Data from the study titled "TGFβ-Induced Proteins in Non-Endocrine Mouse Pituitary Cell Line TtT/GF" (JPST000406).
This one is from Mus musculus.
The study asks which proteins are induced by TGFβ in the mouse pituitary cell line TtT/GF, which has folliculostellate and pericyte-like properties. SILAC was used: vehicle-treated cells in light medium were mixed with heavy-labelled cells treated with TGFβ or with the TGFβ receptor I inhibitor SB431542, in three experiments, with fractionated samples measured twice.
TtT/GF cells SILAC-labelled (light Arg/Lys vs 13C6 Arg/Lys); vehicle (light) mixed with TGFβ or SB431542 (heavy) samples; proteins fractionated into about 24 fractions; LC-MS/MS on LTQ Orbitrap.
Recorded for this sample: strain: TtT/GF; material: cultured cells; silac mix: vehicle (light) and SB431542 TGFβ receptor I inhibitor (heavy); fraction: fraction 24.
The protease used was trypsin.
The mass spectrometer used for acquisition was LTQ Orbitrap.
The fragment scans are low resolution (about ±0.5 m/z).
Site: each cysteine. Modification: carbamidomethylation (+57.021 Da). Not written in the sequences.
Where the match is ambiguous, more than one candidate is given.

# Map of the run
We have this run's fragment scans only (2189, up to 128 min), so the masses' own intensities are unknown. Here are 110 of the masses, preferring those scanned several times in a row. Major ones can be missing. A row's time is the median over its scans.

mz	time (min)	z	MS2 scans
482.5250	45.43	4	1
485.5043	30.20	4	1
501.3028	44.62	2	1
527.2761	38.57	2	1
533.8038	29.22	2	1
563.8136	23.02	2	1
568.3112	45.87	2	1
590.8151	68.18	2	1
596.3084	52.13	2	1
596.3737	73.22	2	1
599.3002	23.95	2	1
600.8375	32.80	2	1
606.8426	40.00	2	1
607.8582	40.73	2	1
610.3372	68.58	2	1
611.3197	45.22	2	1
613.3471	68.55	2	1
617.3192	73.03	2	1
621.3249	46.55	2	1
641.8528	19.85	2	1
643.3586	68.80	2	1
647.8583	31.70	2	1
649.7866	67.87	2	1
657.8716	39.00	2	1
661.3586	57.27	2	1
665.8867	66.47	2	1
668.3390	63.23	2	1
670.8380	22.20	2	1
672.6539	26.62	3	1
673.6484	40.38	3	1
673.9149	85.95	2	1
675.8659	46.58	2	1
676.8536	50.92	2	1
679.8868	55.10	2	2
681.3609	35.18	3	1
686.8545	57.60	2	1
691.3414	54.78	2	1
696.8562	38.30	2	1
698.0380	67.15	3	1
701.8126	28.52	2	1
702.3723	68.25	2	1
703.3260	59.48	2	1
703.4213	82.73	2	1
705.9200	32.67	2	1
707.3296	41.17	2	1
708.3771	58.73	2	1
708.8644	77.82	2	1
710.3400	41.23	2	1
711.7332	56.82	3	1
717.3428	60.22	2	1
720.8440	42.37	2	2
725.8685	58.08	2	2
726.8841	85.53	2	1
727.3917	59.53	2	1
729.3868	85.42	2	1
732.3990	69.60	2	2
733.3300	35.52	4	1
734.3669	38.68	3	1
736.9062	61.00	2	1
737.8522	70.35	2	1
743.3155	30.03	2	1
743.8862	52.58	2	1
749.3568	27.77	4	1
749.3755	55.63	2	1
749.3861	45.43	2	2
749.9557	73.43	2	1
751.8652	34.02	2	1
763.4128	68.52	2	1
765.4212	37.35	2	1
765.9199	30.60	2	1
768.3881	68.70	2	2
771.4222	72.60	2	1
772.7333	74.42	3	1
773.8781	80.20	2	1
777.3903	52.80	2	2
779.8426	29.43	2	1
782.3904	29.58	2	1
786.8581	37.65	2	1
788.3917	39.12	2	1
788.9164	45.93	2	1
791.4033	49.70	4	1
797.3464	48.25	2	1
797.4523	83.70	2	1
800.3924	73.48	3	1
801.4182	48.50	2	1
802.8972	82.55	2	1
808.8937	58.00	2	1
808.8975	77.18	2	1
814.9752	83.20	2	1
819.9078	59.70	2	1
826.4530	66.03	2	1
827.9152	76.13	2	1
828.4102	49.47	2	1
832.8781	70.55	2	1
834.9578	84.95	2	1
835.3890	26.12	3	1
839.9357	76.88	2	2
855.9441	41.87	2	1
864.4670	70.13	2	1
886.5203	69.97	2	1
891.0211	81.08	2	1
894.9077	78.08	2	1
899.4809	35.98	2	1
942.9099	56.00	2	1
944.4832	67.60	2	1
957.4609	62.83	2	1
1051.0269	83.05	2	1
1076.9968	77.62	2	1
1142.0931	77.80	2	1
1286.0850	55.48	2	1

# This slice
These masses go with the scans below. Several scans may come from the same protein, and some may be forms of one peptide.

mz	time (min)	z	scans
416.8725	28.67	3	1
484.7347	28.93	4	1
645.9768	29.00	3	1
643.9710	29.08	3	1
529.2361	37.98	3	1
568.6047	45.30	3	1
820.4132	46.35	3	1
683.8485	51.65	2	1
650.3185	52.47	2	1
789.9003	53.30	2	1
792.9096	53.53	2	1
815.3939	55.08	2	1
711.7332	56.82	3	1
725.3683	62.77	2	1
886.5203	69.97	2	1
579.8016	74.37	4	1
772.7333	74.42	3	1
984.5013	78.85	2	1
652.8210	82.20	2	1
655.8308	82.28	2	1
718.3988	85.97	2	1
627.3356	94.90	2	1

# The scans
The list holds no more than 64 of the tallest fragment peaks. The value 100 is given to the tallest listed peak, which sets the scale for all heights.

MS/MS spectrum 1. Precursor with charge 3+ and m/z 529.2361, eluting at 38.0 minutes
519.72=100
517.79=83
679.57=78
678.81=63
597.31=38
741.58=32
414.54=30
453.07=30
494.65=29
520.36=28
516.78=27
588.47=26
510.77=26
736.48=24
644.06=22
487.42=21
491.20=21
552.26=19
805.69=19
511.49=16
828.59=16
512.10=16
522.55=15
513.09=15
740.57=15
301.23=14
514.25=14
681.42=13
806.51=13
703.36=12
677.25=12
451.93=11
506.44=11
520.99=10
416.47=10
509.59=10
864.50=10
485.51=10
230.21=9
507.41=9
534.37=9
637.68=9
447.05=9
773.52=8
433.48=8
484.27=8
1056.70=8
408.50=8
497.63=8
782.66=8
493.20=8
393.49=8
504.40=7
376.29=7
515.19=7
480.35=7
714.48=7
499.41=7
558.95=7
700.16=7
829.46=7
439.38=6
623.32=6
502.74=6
Matches: {"NDYHPMFFTHDR[Label:13C(6)]": "99%"}
Annotation:
- b2+, 230.21
- y6++, 414.54
- b7++ or y10+++, 453.07
- y7++, 480.35
- b4-H2O+, 512.10
- b8-H2O++, 517.79
- y8-H2O++, 519.72
- y4+, 534.37
- y9++, 597.31
- y10++, 678.81
- y5+, 681.42
- b11++, 703.36
- y11++, 736.48
- y6+, 828.59
- y6+ M+1, 829.46

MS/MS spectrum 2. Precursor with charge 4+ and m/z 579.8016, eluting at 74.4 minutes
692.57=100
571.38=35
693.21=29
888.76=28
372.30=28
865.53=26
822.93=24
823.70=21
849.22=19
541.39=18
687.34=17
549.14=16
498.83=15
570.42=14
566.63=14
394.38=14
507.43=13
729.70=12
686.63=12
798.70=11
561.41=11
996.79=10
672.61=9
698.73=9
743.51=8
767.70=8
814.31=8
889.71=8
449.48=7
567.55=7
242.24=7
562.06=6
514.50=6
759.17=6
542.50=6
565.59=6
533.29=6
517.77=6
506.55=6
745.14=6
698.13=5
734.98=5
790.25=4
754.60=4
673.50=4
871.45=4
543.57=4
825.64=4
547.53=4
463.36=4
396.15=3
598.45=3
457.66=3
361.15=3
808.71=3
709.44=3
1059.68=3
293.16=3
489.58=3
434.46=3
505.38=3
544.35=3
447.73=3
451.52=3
Matches: {"LQGAHLTSILSHEEQMFVNR[Label:13C(6)]": "99%"}
Annotation:
- b2+, 242.24
- y3+, 394.38
- b5+, 507.43
- y4+, 541.39
- y4+ M+1, 542.50
- b15+++, 549.14
- b11++, 561.41
- y14+++, 566.63
- y5+, 672.61
- y5+ M+1, 673.50
- y18+++, 692.57
- y11++, 698.73
- b14++, 759.17
- y13++, 798.70
- b8+, 808.71
- b15-H2O++, 814.31
- b15++, 822.93
- y14++, 849.22
- b16++, 888.76

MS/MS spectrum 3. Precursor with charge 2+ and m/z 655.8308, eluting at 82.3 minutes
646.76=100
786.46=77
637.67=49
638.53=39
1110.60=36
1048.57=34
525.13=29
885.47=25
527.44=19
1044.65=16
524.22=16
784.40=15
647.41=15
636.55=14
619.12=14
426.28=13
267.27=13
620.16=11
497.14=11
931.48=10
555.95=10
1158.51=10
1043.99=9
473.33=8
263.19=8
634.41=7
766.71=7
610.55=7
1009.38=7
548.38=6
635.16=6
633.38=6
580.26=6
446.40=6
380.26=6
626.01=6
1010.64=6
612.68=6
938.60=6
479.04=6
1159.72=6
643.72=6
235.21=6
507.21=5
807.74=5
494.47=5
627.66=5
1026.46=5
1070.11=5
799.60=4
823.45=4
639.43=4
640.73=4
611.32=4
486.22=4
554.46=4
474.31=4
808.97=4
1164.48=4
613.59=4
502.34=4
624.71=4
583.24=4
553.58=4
Matches: {"FDYVMQFLNK[Label:13C(6)]": "99%"}
Annotation:
- a2+, 235.21
- b2+, 263.19
- y2+, 267.27
- y3+, 380.26
- b3+, 426.28
- a4+, 497.14
- b4-H2O+, 507.21
- b4+ or y8++, 525.13
- y4+, 527.44
- p-H2O++, 646.76
- b6+, 784.40
- y6+, 786.46
- y7+, 885.47
- b7+, 931.48
- b8-H2O+, 1026.46
- b8+, 1044.65
- y8+, 1048.57
- b9+, 1158.51

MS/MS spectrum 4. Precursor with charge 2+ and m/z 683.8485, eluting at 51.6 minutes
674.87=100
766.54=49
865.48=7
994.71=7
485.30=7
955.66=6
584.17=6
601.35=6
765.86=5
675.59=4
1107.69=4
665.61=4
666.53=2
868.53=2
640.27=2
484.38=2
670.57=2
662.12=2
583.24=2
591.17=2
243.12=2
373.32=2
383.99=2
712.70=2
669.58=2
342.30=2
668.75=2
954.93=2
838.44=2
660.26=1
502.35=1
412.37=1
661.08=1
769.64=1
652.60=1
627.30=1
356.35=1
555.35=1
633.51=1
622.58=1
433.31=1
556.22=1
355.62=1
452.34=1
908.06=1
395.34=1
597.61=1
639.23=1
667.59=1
Matches: {"QMIEVPNCITR[Label:13C(6)]": "99%"}
Annotation:
- b4-H2O+, 484.38
- b4-NH3+, 485.30
- b5+, 601.35
- a6+, 670.57
- p-H2O++, 674.87
- y6+, 766.54
- y7+, 865.48
- b8-NH3+, 955.66
- y8+, 994.71
- y9+, 1107.69

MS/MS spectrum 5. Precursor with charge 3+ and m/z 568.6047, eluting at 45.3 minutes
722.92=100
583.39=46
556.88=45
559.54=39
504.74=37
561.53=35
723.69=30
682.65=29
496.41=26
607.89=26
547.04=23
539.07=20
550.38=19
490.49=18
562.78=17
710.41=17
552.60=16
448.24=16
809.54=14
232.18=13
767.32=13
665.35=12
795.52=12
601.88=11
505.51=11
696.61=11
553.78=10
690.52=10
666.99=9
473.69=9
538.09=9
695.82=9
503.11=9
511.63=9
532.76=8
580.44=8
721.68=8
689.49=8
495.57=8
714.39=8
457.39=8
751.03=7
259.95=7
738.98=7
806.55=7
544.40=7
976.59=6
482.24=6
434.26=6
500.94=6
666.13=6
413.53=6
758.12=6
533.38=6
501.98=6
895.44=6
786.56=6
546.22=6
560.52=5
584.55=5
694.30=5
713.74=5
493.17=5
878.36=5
Matches: {"CVDDHMHLIPTMTK[Label:13C(6)]": "99%"}
Annotation:
- a2+, 232.18
- b7++, 448.24
- y8++, 473.69
- b8++, 504.74
- b9++, 561.53
- p-H2O+++, 562.78
- y5+, 583.39
- y5+ M+1, 584.55
- y10++, 607.89
- y11++, 665.35
- y6+, 696.61
- y12++, 722.92
- b6+, 758.12
- y7+, 809.54
- b7+, 895.44

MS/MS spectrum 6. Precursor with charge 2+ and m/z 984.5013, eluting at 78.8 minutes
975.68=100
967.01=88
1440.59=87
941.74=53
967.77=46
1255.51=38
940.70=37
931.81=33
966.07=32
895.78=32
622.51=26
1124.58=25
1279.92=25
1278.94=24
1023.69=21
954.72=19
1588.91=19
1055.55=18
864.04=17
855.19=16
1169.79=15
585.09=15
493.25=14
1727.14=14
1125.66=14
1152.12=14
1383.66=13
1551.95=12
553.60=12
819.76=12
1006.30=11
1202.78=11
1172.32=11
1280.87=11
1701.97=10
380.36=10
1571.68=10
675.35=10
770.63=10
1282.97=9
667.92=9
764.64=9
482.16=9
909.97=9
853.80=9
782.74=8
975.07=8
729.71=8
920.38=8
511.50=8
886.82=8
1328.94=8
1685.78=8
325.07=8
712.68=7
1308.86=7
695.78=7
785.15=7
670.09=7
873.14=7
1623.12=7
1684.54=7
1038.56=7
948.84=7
Matches: {"QLSAQGQMTQLCELINK[Label:13C(6)]": "99%"}
Annotation:
- y3+, 380.36
- y4+, 493.25
- y5+, 622.51
- y13++, 785.15
- y15-H2O++, 855.19
- y15++, 864.04
- y7+, 895.78
- y16++, 920.38
- p-H2O++, 975.68
- y8+, 1023.69
- b10-H2O+, 1055.55
- y9+, 1124.58
- y9+ M+1, 1125.66
- y10+, 1255.51
- y11+, 1383.66
- y12+, 1440.59
- b14-NH3+, 1571.68
- b14+, 1588.91
- b15+, 1701.97
- y15+, 1727.14

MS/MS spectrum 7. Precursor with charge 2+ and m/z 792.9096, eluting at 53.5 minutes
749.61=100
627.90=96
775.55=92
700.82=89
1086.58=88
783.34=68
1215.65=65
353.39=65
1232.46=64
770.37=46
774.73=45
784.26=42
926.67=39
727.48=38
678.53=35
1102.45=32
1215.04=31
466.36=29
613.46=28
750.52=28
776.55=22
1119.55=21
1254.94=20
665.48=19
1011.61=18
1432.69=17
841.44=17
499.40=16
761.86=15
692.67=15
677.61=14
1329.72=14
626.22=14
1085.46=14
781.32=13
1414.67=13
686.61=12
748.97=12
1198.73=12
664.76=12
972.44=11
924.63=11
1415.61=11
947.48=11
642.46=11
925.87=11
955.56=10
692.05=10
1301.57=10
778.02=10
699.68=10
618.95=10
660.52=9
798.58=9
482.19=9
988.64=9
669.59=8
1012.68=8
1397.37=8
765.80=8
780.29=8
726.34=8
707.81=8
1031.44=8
Matches: {"AIANECQANFISIK[Label:13C(6)]": "99%"}
Annotation:
- y3+, 353.39
- y4+, 466.36
- b5-NH3+, 482.19
- b5+, 499.40
- y5+, 613.46
- y11++, 665.48
- y12-H2O++, 692.05
- y12++, 700.82
- y6+, 727.48
- b7-NH3+, 770.37
- y7+, 798.58
- b8-NH3+, 841.44
- y8+, 926.67
- b9+, 972.44
- y9+, 1086.58
- b10+, 1119.55
- y10+, 1215.65
- b11+, 1232.46
- b12-H2O+, 1301.57
- y11+, 1329.72
- b13-H2O+, 1414.67
- b13-H2O+ M+1, 1415.61
- b13+, 1432.69

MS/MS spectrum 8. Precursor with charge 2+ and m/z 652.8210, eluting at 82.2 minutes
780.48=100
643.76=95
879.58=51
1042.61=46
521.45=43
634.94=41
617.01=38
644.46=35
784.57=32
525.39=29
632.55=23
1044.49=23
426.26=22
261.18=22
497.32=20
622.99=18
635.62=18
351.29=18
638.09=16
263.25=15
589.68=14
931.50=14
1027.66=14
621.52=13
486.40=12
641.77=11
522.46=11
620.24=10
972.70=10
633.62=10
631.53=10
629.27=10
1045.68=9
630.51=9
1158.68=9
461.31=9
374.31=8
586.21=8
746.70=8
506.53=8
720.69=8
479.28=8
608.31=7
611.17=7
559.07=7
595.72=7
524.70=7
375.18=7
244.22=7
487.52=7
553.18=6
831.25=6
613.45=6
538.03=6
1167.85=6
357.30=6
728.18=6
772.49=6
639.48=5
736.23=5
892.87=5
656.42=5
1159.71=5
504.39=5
Relative to scan 3, the neutral mass is about 6.02 Da lighter. Recurring here: scan 3's b2+, b3+, b6+, b7+, b8+ and b9+. Moved by the same mass: that scan's y2+ to 261.18, y3+ to 374.31, y4+ to 521.45, y6+ to 780.48, y7+ to 879.58.
Matches: {"FDYVMQFLNK": "99%"}
Annotation:
- y2-NH3+, 244.22
- y2+, 261.18
- b2+, 263.25
- y3-NH3+, 357.30
- y3+, 374.31
- b3+, 426.26
- a4+, 497.32
- y4-NH3+, 504.39
- y4+, 521.45
- y4+ M+1, 522.46
- b4+, 525.39
- p-H2O++, 643.76
- b5+, 656.42
- y6+, 780.48
- b6+, 784.57
- y7+, 879.58
- b7+, 931.50
- b8-NH3+, 1027.66
- y8+, 1042.61
- b8+, 1044.49
- b8+ M+1, 1045.68
- b9+, 1158.68
- b9+ M+1, 1159.71

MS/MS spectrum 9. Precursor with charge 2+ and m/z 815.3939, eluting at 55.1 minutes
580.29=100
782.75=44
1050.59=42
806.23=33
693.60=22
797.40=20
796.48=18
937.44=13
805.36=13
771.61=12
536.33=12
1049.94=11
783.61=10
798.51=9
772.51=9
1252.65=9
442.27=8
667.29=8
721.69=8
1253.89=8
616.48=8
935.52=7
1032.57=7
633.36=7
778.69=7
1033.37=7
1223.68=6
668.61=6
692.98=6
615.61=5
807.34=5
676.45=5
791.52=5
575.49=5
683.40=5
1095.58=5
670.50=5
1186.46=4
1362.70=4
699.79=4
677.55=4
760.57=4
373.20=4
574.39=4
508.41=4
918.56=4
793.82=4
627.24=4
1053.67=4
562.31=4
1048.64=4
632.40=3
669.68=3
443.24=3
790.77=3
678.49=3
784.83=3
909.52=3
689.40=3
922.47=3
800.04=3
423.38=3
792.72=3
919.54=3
Matches: {"MFQQCLELPSQSR[Label:13C(6)]": "99%"}
Annotation:
- y5-H2O+, 562.31
- y5+, 580.29
- a5+, 667.29
- y6+, 693.60
- y7-NH3+, 805.36
- p-H2O++, 806.23
- y8-NH3+, 918.56
- y8+, 935.52
- b7+, 937.44
- b8-H2O+, 1032.57
- b8+, 1050.59
- y9+, 1095.58
- y10+, 1223.68
- b11+, 1362.70

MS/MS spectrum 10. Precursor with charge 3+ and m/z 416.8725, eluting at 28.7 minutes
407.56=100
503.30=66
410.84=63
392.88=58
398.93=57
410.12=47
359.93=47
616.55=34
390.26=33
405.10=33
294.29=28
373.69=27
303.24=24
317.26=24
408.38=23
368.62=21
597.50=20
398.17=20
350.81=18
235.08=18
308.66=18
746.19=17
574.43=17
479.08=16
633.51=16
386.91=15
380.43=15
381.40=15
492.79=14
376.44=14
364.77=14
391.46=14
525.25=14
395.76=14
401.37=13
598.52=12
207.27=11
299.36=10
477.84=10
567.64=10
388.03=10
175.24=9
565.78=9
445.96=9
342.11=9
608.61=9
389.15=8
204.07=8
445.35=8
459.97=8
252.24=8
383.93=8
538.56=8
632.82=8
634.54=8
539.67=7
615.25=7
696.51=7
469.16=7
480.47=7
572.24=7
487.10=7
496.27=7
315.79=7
Matches: {"TCHSFIINEK": "75%"}
Annotation:
- y4++, 252.24
- b5++, 317.26
- y3+, 390.26
- p-H2O+++, 410.84
- y4+, 503.30
- y9++, 574.43
- b5-H2O+, 615.25
- y5+, 616.55

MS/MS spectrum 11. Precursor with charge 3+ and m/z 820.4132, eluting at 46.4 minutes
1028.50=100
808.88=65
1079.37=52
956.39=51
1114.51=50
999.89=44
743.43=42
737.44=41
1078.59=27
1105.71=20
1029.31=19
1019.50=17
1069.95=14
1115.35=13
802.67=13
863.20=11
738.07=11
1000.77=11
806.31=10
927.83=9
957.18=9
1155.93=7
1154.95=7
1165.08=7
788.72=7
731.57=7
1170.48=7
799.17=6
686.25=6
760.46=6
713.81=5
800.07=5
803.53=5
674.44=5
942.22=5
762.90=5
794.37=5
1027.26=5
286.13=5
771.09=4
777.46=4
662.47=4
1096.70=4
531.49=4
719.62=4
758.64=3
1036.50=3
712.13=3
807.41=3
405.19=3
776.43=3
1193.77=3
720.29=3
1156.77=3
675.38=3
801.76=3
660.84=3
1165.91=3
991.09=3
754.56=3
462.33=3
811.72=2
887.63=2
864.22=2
Matches: {"MTATGSGENSTVAEHLIAQHSAIK[Label:13C(6)]": "99%"}
Annotation:
- b3-H2O+, 286.13
- b4+, 405.19
- b5+, 462.33
- y12++, 662.47
- y13++, 712.13
- b15++, 737.44
- y22+++ or y7-NH3+, 743.43
- y7+, 760.46
- y15++, 806.31
- y16++, 863.20
- y17++, 927.83
- y18++, 956.39
- y19++, 999.89
- y20++, 1028.50
- y21-H2O++ or y21-NH3++, 1069.95
- y21++, 1078.59
- y10-H2O+ or y22-NH3++, 1105.71
- y22++, 1114.51

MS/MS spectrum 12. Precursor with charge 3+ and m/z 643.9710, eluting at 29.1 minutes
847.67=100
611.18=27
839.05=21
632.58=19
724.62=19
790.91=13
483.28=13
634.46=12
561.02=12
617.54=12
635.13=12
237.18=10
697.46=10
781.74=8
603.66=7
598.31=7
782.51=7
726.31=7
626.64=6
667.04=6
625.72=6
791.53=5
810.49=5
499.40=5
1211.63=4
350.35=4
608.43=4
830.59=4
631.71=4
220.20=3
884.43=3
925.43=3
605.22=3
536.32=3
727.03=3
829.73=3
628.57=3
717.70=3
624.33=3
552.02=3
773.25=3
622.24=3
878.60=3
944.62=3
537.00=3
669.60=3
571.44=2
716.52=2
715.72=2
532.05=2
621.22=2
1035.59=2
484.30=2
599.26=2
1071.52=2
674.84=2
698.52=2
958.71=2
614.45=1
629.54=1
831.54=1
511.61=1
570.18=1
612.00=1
Matches: {"VHLENMGSHDIVDGNHR": "99%"}
Annotation:
- b2+, 237.18
- b3+, 350.35
- y4+, 483.28
- y4+ M+1, 484.30
- y9++, 532.05
- b10++, 561.02
- y5+, 598.31
- y5+ M+1, 599.26
- b11-H2O++, 608.43
- y16+++, 611.18
- b11++, 617.54
- b12++, 667.04
- y12++, 669.60
- y6+, 697.46
- y6+ M+1, 698.52
- b13++, 724.62
- y13++, 726.31
- y14++, 790.91
- y7+, 810.49
- y15++, 847.67
- b16++, 878.60
- y8+, 925.43

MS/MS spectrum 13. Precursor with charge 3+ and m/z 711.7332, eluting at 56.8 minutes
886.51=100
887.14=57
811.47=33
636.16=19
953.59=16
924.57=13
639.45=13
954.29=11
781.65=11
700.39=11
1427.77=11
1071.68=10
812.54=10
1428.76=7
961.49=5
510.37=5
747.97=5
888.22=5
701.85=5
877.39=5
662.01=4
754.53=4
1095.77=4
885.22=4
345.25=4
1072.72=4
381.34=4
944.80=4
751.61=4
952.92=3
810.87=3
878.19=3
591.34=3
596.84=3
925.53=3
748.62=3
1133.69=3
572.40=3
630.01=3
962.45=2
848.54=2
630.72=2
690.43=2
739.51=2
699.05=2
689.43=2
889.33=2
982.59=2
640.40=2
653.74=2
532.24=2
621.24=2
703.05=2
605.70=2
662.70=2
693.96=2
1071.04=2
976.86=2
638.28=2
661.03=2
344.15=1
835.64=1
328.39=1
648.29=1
Matches: {"NLK[Label:13C(6)]PIK[Label:13C(6)]PMQFLGDEETVR[Label:13C(6)]": "99%"}
Annotation:
- y3+, 381.34
- y4+, 510.37
- b5+, 572.40
- y16+++, 636.16
- y5+, 639.45
- y5+ M+1, 640.40
- b11++, 662.01
- b12++, 690.43
- b13++, 747.97
- y6+, 754.53
- y13++, 781.65
- y7+, 811.47
- y15++, 886.51
- y8+, 924.57
- y8+ M+1, 925.53
- y16-H2O++, 944.80
- y16++, 953.59
- y9+, 1071.68
- y9+ M+1, 1072.72
- y12+, 1427.77
- y12+ M+1, 1428.76

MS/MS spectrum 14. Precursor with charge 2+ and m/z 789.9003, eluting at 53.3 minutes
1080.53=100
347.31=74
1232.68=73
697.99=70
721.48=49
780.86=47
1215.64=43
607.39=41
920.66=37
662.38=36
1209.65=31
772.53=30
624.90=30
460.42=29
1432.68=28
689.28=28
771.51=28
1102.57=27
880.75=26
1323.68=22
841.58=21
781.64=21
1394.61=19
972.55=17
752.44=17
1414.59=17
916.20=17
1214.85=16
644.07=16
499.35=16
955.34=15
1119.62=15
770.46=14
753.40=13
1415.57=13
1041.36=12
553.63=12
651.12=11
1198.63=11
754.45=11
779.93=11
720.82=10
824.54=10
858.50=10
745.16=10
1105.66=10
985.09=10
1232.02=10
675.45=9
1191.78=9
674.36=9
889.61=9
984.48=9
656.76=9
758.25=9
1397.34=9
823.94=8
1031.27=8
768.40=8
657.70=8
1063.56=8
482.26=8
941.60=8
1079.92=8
Compared with scan 7, this peptide measures about 6.02 Da lighter. Recurring here: scan 7's b5+, b9+, b10+, b11+ and b13+. Moved by the same mass: scan 7's y3+ to 347.31, y4+ to 460.42, y5+ to 607.39, y6+ to 721.48, y8+ to 920.66.
Matches: {"AIANECQANFISIK": "99%"}
Annotation:
- y3+, 347.31
- y4+, 460.42
- b5-NH3+, 482.26
- b5+, 499.35
- y5+, 607.39
- y11++, 662.38
- y12++, 697.99
- y6+, 721.48
- b7-NH3+, 770.46
- p-H2O++, 780.86
- b8+, 858.50
- y8+, 920.66
- b9+, 972.55
- y9-NH3+, 1063.56
- y9+, 1080.53
- b10-NH3+, 1102.57
- b10+, 1119.62
- y10+, 1209.65
- b11-NH3+, 1215.64
- b11+, 1232.68
- y11+, 1323.68
- y12+, 1394.61
- b13-H2O+, 1414.59
- b13-H2O+ M+1, 1415.57
- b13+, 1432.68

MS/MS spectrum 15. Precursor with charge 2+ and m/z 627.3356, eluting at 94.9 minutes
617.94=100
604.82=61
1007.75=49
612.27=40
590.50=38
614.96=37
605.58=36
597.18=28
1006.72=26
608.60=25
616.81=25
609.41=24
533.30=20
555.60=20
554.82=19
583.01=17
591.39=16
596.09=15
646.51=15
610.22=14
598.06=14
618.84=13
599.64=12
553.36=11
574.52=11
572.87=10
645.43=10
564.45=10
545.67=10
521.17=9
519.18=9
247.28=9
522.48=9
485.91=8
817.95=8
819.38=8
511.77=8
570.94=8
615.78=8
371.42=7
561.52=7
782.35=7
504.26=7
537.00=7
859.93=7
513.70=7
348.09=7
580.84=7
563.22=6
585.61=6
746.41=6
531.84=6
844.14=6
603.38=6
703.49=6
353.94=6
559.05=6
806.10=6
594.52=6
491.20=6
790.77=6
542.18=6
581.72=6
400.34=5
Matches: unidentified

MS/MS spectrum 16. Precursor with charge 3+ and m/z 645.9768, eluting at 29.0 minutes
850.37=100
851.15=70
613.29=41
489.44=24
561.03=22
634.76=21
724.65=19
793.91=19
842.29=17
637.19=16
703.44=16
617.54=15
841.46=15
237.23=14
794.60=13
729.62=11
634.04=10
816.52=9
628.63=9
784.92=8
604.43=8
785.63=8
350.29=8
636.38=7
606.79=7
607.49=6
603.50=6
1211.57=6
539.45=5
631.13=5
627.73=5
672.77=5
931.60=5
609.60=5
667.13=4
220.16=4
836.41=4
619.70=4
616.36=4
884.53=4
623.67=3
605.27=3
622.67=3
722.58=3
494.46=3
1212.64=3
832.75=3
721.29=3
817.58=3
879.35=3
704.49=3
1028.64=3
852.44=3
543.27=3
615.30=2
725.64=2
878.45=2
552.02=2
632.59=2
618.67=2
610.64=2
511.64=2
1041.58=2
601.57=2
Compared with scan 12, this peptide measures about 6.02 Da heavier. Shared peaks include that scan's b2+, b3+, b10++, b11++, b12++, b13++ and b16++. Moved by the same mass: scan 12's y4+ to 489.44, y5+ to 604.43, y6+ to 703.44, y7+ to 816.52, y8+ to 931.60.
Matches: {"VHLENMGSHDIVDGNHR[Label:13C(6)]": "99%"}
Annotation:
- b2+, 237.23
- b3+, 350.29
- y4+, 489.44
- b10++, 561.03
- y5+, 604.43
- y5+ M+1, 605.27
- y11++, 606.79
- y16+++, 613.29
- b11++, 617.54
- b12++, 667.13
- y6+, 703.44
- y6+ M+1, 704.49
- b13++, 724.65
- y13++, 729.62
- y14-H2O++, 784.92
- y14++, 793.91
- y7+, 816.52
- y7+ M+1, 817.58
- y15-H2O++, 841.46
- y15++, 850.37
- b16++, 878.45
- y8+, 931.60

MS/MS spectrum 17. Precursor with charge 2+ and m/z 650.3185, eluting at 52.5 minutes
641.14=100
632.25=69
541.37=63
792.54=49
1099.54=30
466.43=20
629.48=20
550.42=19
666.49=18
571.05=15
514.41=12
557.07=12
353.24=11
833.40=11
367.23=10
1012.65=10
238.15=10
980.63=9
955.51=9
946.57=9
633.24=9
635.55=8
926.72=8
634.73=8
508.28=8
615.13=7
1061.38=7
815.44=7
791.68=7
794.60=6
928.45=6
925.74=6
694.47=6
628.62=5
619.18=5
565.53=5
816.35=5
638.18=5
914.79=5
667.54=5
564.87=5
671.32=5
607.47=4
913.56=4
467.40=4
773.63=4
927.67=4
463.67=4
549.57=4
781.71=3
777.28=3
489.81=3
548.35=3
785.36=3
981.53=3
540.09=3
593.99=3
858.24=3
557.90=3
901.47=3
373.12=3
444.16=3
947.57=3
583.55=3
Matches: {"LSSGYYDFSVR[Label:13C(6)]": "99%"}
Annotation:
- y3+, 367.23
- b5+, 508.28
- y4+, 514.41
- y9-H2O++, 541.37
- y9++, 550.42
- y10++, 593.99
- y5+, 629.48
- p-H2O++, 641.14
- b6+, 671.32
- y6+, 792.54
- y7+, 955.51
- y8+, 1012.65
- y9+, 1099.54

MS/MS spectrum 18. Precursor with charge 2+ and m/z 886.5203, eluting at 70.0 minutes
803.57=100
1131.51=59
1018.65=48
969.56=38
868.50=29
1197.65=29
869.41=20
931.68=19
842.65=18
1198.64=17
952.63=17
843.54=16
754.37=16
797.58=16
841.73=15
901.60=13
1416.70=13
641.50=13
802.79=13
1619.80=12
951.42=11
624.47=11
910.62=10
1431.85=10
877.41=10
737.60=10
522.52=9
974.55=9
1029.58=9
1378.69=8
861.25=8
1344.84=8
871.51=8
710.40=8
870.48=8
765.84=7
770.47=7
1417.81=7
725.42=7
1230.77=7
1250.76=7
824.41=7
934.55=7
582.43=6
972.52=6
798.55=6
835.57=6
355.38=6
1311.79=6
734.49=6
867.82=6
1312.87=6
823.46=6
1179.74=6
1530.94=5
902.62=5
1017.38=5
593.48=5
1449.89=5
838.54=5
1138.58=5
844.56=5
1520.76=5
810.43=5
Matches: {"LQVSNVLSQPLAQAAVK[Label:13C(6)]": "99%"}
Annotation:
- y5+, 522.52
- y6+, 593.48
- b6-NH3+, 624.47
- b6+, 641.50
- b7-NH3+, 737.60
- b7+, 754.37
- y8+, 803.57
- b8-H2O+, 823.46
- b8-NH3+, 824.41
- b8+, 841.73
- p-H2O++, 877.41
- y9+, 931.68
- b9-H2O+, 951.42
- b9-NH3+, 952.63
- b9+, 969.56
- y10+, 1018.65
- y11+, 1131.51
- b11+, 1179.74
- y12+, 1230.77
- b12+, 1250.76
- y13+, 1344.84
- b13+, 1378.69
- y14+, 1431.85
- b14+, 1449.89
- b15+, 1520.76
- y15+, 1530.94
- b16+, 1619.80

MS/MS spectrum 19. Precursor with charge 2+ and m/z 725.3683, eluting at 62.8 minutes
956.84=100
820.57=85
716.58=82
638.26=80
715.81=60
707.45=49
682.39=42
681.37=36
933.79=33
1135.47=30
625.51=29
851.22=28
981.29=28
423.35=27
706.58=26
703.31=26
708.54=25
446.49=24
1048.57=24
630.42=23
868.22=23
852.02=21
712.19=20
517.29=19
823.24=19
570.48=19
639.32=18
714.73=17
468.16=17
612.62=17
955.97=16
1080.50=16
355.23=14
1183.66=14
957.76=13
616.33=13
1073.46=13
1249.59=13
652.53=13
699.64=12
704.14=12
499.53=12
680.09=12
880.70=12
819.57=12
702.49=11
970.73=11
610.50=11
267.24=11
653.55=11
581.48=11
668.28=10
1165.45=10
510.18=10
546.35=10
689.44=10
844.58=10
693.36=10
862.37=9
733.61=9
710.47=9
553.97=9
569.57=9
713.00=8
Matches: {"SLNSDISYFGVGGK[Label:13C(6)]": "99%"}
Annotation:
- y3+, 267.24
- y5+, 423.35
- b5+, 517.29
- y6+, 570.48
- y12++, 625.51
- b6+, 630.42
- a7+, 689.44
- p-H2O++, 716.58
- y7+, 733.61
- y8+, 820.57
- y9+, 933.79
- y10+, 1048.57
- b11+, 1183.66
- y12+, 1249.59

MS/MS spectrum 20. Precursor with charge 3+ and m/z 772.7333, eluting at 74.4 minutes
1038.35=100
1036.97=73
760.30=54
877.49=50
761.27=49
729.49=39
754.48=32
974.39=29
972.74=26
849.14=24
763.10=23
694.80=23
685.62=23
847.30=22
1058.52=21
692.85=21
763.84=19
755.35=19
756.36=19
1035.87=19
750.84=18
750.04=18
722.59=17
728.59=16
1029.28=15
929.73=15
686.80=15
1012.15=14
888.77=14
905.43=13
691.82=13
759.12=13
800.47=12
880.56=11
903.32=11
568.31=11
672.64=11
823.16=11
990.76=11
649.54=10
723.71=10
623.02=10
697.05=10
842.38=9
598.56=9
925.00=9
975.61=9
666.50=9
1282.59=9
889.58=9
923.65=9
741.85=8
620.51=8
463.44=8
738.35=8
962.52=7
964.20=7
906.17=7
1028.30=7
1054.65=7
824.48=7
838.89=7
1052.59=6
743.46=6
Same neutral mass as scan 2, in a different charge state and at about the same time. Recurring here: that scan's b14++, b15++, b16++ and y14++.
Matches: {"LQGAHLTSILSHEEQMFVNR[Label:13C(6)]": "99%"}
Annotation:
- b6+, 620.51
- b14-H2O++, 750.04
- b14++, 759.12
- y6+, 800.47
- b15++, 823.16
- y14++, 849.14
- b16++, 888.77
- y15++, 905.43
- y16++, 974.39
- y18++, 1038.35
- y8+, 1058.52
- y10+, 1282.59

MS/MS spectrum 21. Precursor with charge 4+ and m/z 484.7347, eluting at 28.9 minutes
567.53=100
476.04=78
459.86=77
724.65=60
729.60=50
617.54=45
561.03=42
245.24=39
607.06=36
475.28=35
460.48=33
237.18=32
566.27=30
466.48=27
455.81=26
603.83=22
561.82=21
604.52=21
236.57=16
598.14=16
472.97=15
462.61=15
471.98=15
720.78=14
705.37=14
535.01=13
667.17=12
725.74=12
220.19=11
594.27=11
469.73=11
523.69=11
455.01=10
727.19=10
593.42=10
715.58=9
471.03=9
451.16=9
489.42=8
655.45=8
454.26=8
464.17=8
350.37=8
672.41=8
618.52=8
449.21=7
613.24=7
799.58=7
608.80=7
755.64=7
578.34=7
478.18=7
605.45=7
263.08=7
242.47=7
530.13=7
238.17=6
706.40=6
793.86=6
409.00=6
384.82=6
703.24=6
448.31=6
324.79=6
Same neutral mass as scan 16, at another charge and at about the same time. Recurring here: that scan's b3+, b10++, b11++, b12++, y4+, y5+, y11++ and y13++.
Matches: {"VHLENMGSHDIVDGNHR[Label:13C(6)]": "99%"}
Annotation:
- b2+, 237.18
- y4++, 245.24
- b3+, 350.37
- y8++, 466.48
- y4+, 489.42
- y9++, 535.01
- b10++, 561.03
- y15+++, 567.53
- y10++, 578.34
- b5+, 593.42
- y5+, 604.52
- y5+ M+1, 605.45
- y11++, 607.06
- b11++, 617.54
- b12++, 667.17
- y12++, 672.41
- b13-H2O++, 715.58
- b13++ or b6+, 724.65
- y13++, 729.60
- y7-NH3+, 799.58

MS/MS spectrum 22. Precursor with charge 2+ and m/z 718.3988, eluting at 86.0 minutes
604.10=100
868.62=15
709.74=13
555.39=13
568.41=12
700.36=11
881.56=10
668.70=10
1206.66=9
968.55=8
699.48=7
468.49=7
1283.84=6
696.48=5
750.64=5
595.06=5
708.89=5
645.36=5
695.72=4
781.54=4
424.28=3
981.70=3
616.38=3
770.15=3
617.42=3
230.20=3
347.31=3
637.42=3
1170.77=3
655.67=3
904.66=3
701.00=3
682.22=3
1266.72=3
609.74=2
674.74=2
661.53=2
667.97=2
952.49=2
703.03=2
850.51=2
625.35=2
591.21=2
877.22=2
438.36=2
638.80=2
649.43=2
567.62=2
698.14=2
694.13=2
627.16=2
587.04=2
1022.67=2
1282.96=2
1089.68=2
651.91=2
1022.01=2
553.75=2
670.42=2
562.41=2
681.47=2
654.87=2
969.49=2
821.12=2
Matches: {"NDPQLSLISAMIK[Label:13C(6)]": "99%"}
Annotation:
- b2+, 230.20
- b4-NH3+, 438.36
- y4+, 468.49
- y5+, 555.39
- b5+, 568.41
- y11++, 604.10
- b6-H2O+, 637.42
- y12++, 661.53
- p-H2O++, 709.74
- y7+, 781.54
- y8-H2O+, 850.51
- y8+, 868.62
- b8+, 881.56
- b9+, 968.55
- b9+ M+1, 969.49
- y9+, 981.70
- b11+, 1170.77
- y11+, 1206.66
- b12-NH3+, 1266.72
- b12+, 1283.84

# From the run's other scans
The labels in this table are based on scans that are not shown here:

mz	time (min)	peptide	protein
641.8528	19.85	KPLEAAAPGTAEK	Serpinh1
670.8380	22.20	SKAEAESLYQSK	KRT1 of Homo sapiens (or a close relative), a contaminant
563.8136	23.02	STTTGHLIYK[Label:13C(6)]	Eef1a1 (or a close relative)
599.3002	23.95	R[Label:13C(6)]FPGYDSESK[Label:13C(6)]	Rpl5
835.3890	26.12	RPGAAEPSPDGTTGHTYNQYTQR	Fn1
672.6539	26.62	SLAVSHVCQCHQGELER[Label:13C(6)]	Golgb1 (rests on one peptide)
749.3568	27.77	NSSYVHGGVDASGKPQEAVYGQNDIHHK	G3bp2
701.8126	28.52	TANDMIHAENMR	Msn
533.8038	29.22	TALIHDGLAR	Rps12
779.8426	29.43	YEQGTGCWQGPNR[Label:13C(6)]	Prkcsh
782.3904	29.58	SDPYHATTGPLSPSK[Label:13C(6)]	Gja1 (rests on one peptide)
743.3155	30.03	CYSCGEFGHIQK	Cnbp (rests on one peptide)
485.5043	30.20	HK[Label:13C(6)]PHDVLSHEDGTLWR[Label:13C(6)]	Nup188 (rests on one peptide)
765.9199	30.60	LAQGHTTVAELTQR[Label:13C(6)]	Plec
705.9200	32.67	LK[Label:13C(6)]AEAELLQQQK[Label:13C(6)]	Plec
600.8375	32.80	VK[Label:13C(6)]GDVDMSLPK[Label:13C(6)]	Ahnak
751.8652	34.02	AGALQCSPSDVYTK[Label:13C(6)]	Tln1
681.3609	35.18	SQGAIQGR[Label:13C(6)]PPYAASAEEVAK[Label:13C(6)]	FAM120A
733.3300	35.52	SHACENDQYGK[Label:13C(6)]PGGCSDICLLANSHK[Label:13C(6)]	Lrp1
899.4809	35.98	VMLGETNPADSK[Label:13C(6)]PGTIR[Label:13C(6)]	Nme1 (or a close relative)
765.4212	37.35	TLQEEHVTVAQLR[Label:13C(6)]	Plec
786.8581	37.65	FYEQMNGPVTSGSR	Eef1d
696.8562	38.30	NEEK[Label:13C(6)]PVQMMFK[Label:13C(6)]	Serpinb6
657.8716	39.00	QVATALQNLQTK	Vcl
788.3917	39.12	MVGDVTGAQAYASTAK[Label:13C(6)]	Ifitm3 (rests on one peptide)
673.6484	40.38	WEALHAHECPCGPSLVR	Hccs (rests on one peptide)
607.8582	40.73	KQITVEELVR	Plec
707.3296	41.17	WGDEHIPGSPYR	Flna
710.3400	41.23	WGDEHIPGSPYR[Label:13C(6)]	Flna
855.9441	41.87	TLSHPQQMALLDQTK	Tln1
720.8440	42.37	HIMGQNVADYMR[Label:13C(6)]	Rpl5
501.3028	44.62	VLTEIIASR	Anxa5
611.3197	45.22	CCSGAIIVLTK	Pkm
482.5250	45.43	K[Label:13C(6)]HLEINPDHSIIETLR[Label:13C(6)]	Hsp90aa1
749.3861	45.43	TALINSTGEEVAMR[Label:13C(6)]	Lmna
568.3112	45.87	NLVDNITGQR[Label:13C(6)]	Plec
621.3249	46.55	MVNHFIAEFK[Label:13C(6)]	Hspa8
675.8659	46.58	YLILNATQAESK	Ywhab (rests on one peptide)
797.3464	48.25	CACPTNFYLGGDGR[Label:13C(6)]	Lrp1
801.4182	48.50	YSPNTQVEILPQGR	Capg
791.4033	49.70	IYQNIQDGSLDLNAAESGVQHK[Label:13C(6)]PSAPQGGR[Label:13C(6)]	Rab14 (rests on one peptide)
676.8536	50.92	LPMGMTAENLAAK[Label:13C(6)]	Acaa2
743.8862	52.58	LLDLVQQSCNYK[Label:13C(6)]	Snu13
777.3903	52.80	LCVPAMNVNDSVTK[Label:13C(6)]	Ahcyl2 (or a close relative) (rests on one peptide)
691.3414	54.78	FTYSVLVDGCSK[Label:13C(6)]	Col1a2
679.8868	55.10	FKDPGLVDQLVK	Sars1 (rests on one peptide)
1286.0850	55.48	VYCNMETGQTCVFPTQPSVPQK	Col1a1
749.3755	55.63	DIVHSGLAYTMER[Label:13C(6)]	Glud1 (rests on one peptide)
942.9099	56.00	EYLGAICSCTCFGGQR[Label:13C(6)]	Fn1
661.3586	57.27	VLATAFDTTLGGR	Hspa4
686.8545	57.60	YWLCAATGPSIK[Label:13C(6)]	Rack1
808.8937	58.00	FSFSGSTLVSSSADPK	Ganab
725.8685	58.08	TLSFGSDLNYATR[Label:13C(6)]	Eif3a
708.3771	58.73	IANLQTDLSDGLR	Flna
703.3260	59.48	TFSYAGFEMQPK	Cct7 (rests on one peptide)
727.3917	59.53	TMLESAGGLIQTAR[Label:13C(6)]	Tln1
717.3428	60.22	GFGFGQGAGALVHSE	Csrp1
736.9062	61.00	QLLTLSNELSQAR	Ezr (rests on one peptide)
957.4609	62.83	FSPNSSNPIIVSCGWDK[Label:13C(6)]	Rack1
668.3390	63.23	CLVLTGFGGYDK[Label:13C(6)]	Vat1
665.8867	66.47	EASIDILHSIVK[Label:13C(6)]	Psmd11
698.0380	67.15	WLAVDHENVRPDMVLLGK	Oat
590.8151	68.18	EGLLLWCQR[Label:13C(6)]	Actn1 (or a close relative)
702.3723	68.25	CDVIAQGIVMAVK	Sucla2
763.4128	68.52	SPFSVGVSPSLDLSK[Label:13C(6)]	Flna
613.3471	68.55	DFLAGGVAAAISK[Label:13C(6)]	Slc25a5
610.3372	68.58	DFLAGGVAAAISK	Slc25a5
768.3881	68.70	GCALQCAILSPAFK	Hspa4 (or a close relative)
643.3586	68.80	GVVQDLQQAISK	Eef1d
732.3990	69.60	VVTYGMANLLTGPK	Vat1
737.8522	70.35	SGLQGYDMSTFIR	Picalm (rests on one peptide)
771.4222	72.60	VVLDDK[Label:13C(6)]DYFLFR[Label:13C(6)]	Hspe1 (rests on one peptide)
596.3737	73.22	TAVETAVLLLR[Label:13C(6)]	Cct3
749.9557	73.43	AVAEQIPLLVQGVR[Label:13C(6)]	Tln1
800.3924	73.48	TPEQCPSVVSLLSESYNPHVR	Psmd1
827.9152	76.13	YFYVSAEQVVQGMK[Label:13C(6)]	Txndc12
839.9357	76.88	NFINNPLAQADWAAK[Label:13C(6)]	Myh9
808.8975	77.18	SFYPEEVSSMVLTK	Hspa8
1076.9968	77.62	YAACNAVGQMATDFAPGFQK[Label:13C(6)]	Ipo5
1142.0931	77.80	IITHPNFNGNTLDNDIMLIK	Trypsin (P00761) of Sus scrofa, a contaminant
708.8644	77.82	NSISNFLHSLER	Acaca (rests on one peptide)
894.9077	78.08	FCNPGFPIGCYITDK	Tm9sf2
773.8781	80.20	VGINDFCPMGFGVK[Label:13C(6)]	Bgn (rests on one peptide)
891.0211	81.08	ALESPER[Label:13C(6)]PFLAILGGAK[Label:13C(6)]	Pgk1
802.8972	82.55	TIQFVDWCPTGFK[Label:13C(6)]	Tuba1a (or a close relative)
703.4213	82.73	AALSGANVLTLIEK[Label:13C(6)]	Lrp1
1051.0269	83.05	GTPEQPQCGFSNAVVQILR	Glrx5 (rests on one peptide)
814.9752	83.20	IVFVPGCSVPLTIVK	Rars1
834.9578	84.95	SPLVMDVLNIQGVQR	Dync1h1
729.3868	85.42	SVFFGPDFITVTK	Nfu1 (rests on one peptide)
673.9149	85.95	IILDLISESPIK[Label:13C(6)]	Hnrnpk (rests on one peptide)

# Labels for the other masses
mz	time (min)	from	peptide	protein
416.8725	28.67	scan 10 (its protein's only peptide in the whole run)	TCHSFIINEK (uncertain)	Eif3c, if the peptide is right (rests on one peptide)
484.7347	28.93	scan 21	VHLENMGSHDIVDGNHR[Label:13C(6)]	Sptbn1 (or a close relative)
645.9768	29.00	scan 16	VHLENMGSHDIVDGNHR[Label:13C(6)]	Sptbn1 (or a close relative)
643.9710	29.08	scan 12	VHLENMGSHDIVDGNHR	Sptbn1 (or a close relative)
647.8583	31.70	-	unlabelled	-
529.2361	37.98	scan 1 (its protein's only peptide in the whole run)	NDYHPMFFTHDR[Label:13C(6)]	Elmo2 (rests on one peptide)
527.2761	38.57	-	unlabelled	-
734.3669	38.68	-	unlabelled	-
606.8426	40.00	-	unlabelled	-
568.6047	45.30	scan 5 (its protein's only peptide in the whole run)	CVDDHMHLIPTMTK[Label:13C(6)]	Fam136a (rests on one peptide)
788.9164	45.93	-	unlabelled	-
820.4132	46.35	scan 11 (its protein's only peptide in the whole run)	MTATGSGENSTVAEHLIAQHSAIK[Label:13C(6)]	Cops6 (rests on one peptide)
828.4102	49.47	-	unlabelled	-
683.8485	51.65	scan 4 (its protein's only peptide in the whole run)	QMIEVPNCITR[Label:13C(6)]	Ifi211 (or a close relative) (rests on one peptide)
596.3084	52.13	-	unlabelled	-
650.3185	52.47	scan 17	LSSGYYDFSVR[Label:13C(6)]	Rpn2
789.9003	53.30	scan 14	AIANECQANFISIK	Vcp
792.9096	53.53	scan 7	AIANECQANFISIK[Label:13C(6)]	Vcp
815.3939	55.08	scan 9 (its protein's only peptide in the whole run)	MFQQCLELPSQSR[Label:13C(6)]	Nckap1 (rests on one peptide)
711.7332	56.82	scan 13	NLK[Label:13C(6)]PIK[Label:13C(6)]PMQFLGDEETVR[Label:13C(6)]	Pgam1
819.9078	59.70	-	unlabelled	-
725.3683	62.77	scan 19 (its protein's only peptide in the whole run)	SLNSDISYFGVGGK[Label:13C(6)]	Smchd1 (rests on one peptide)
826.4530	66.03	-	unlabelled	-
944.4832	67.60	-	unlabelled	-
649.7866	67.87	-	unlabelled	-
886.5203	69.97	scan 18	LQVSNVLSQPLAQAAVK[Label:13C(6)]	Rpn2
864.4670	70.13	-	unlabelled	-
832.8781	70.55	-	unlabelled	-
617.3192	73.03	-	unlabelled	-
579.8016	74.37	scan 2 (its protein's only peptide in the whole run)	LQGAHLTSILSHEEQMFVNR[Label:13C(6)]	Vcan (rests on one peptide)
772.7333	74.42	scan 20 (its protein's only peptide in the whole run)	LQGAHLTSILSHEEQMFVNR[Label:13C(6)]	Vcan (rests on one peptide)
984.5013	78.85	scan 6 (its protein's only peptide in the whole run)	QLSAQGQMTQLCELINK[Label:13C(6)]	Cops3 (rests on one peptide)
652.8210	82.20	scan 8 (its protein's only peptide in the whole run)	FDYVMQFLNK	Gls (rests on one peptide)
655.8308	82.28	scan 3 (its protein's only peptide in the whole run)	FDYVMQFLNK[Label:13C(6)]	Gls (rests on one peptide)
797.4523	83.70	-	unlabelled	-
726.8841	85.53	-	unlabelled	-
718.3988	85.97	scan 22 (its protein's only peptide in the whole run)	NDPQLSLISAMIK[Label:13C(6)]	Stam (rests on one peptide)
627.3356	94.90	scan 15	unlabelled	-

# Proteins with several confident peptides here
- Scans 17 and 18: 2 peptides of Dolichyl-diphosphooligosaccharide--protein glycosyltransferase subunit 2 (Rpn2, Q9DBG6). These scans cover residues 290-306 and 341-351 of its 631 residues.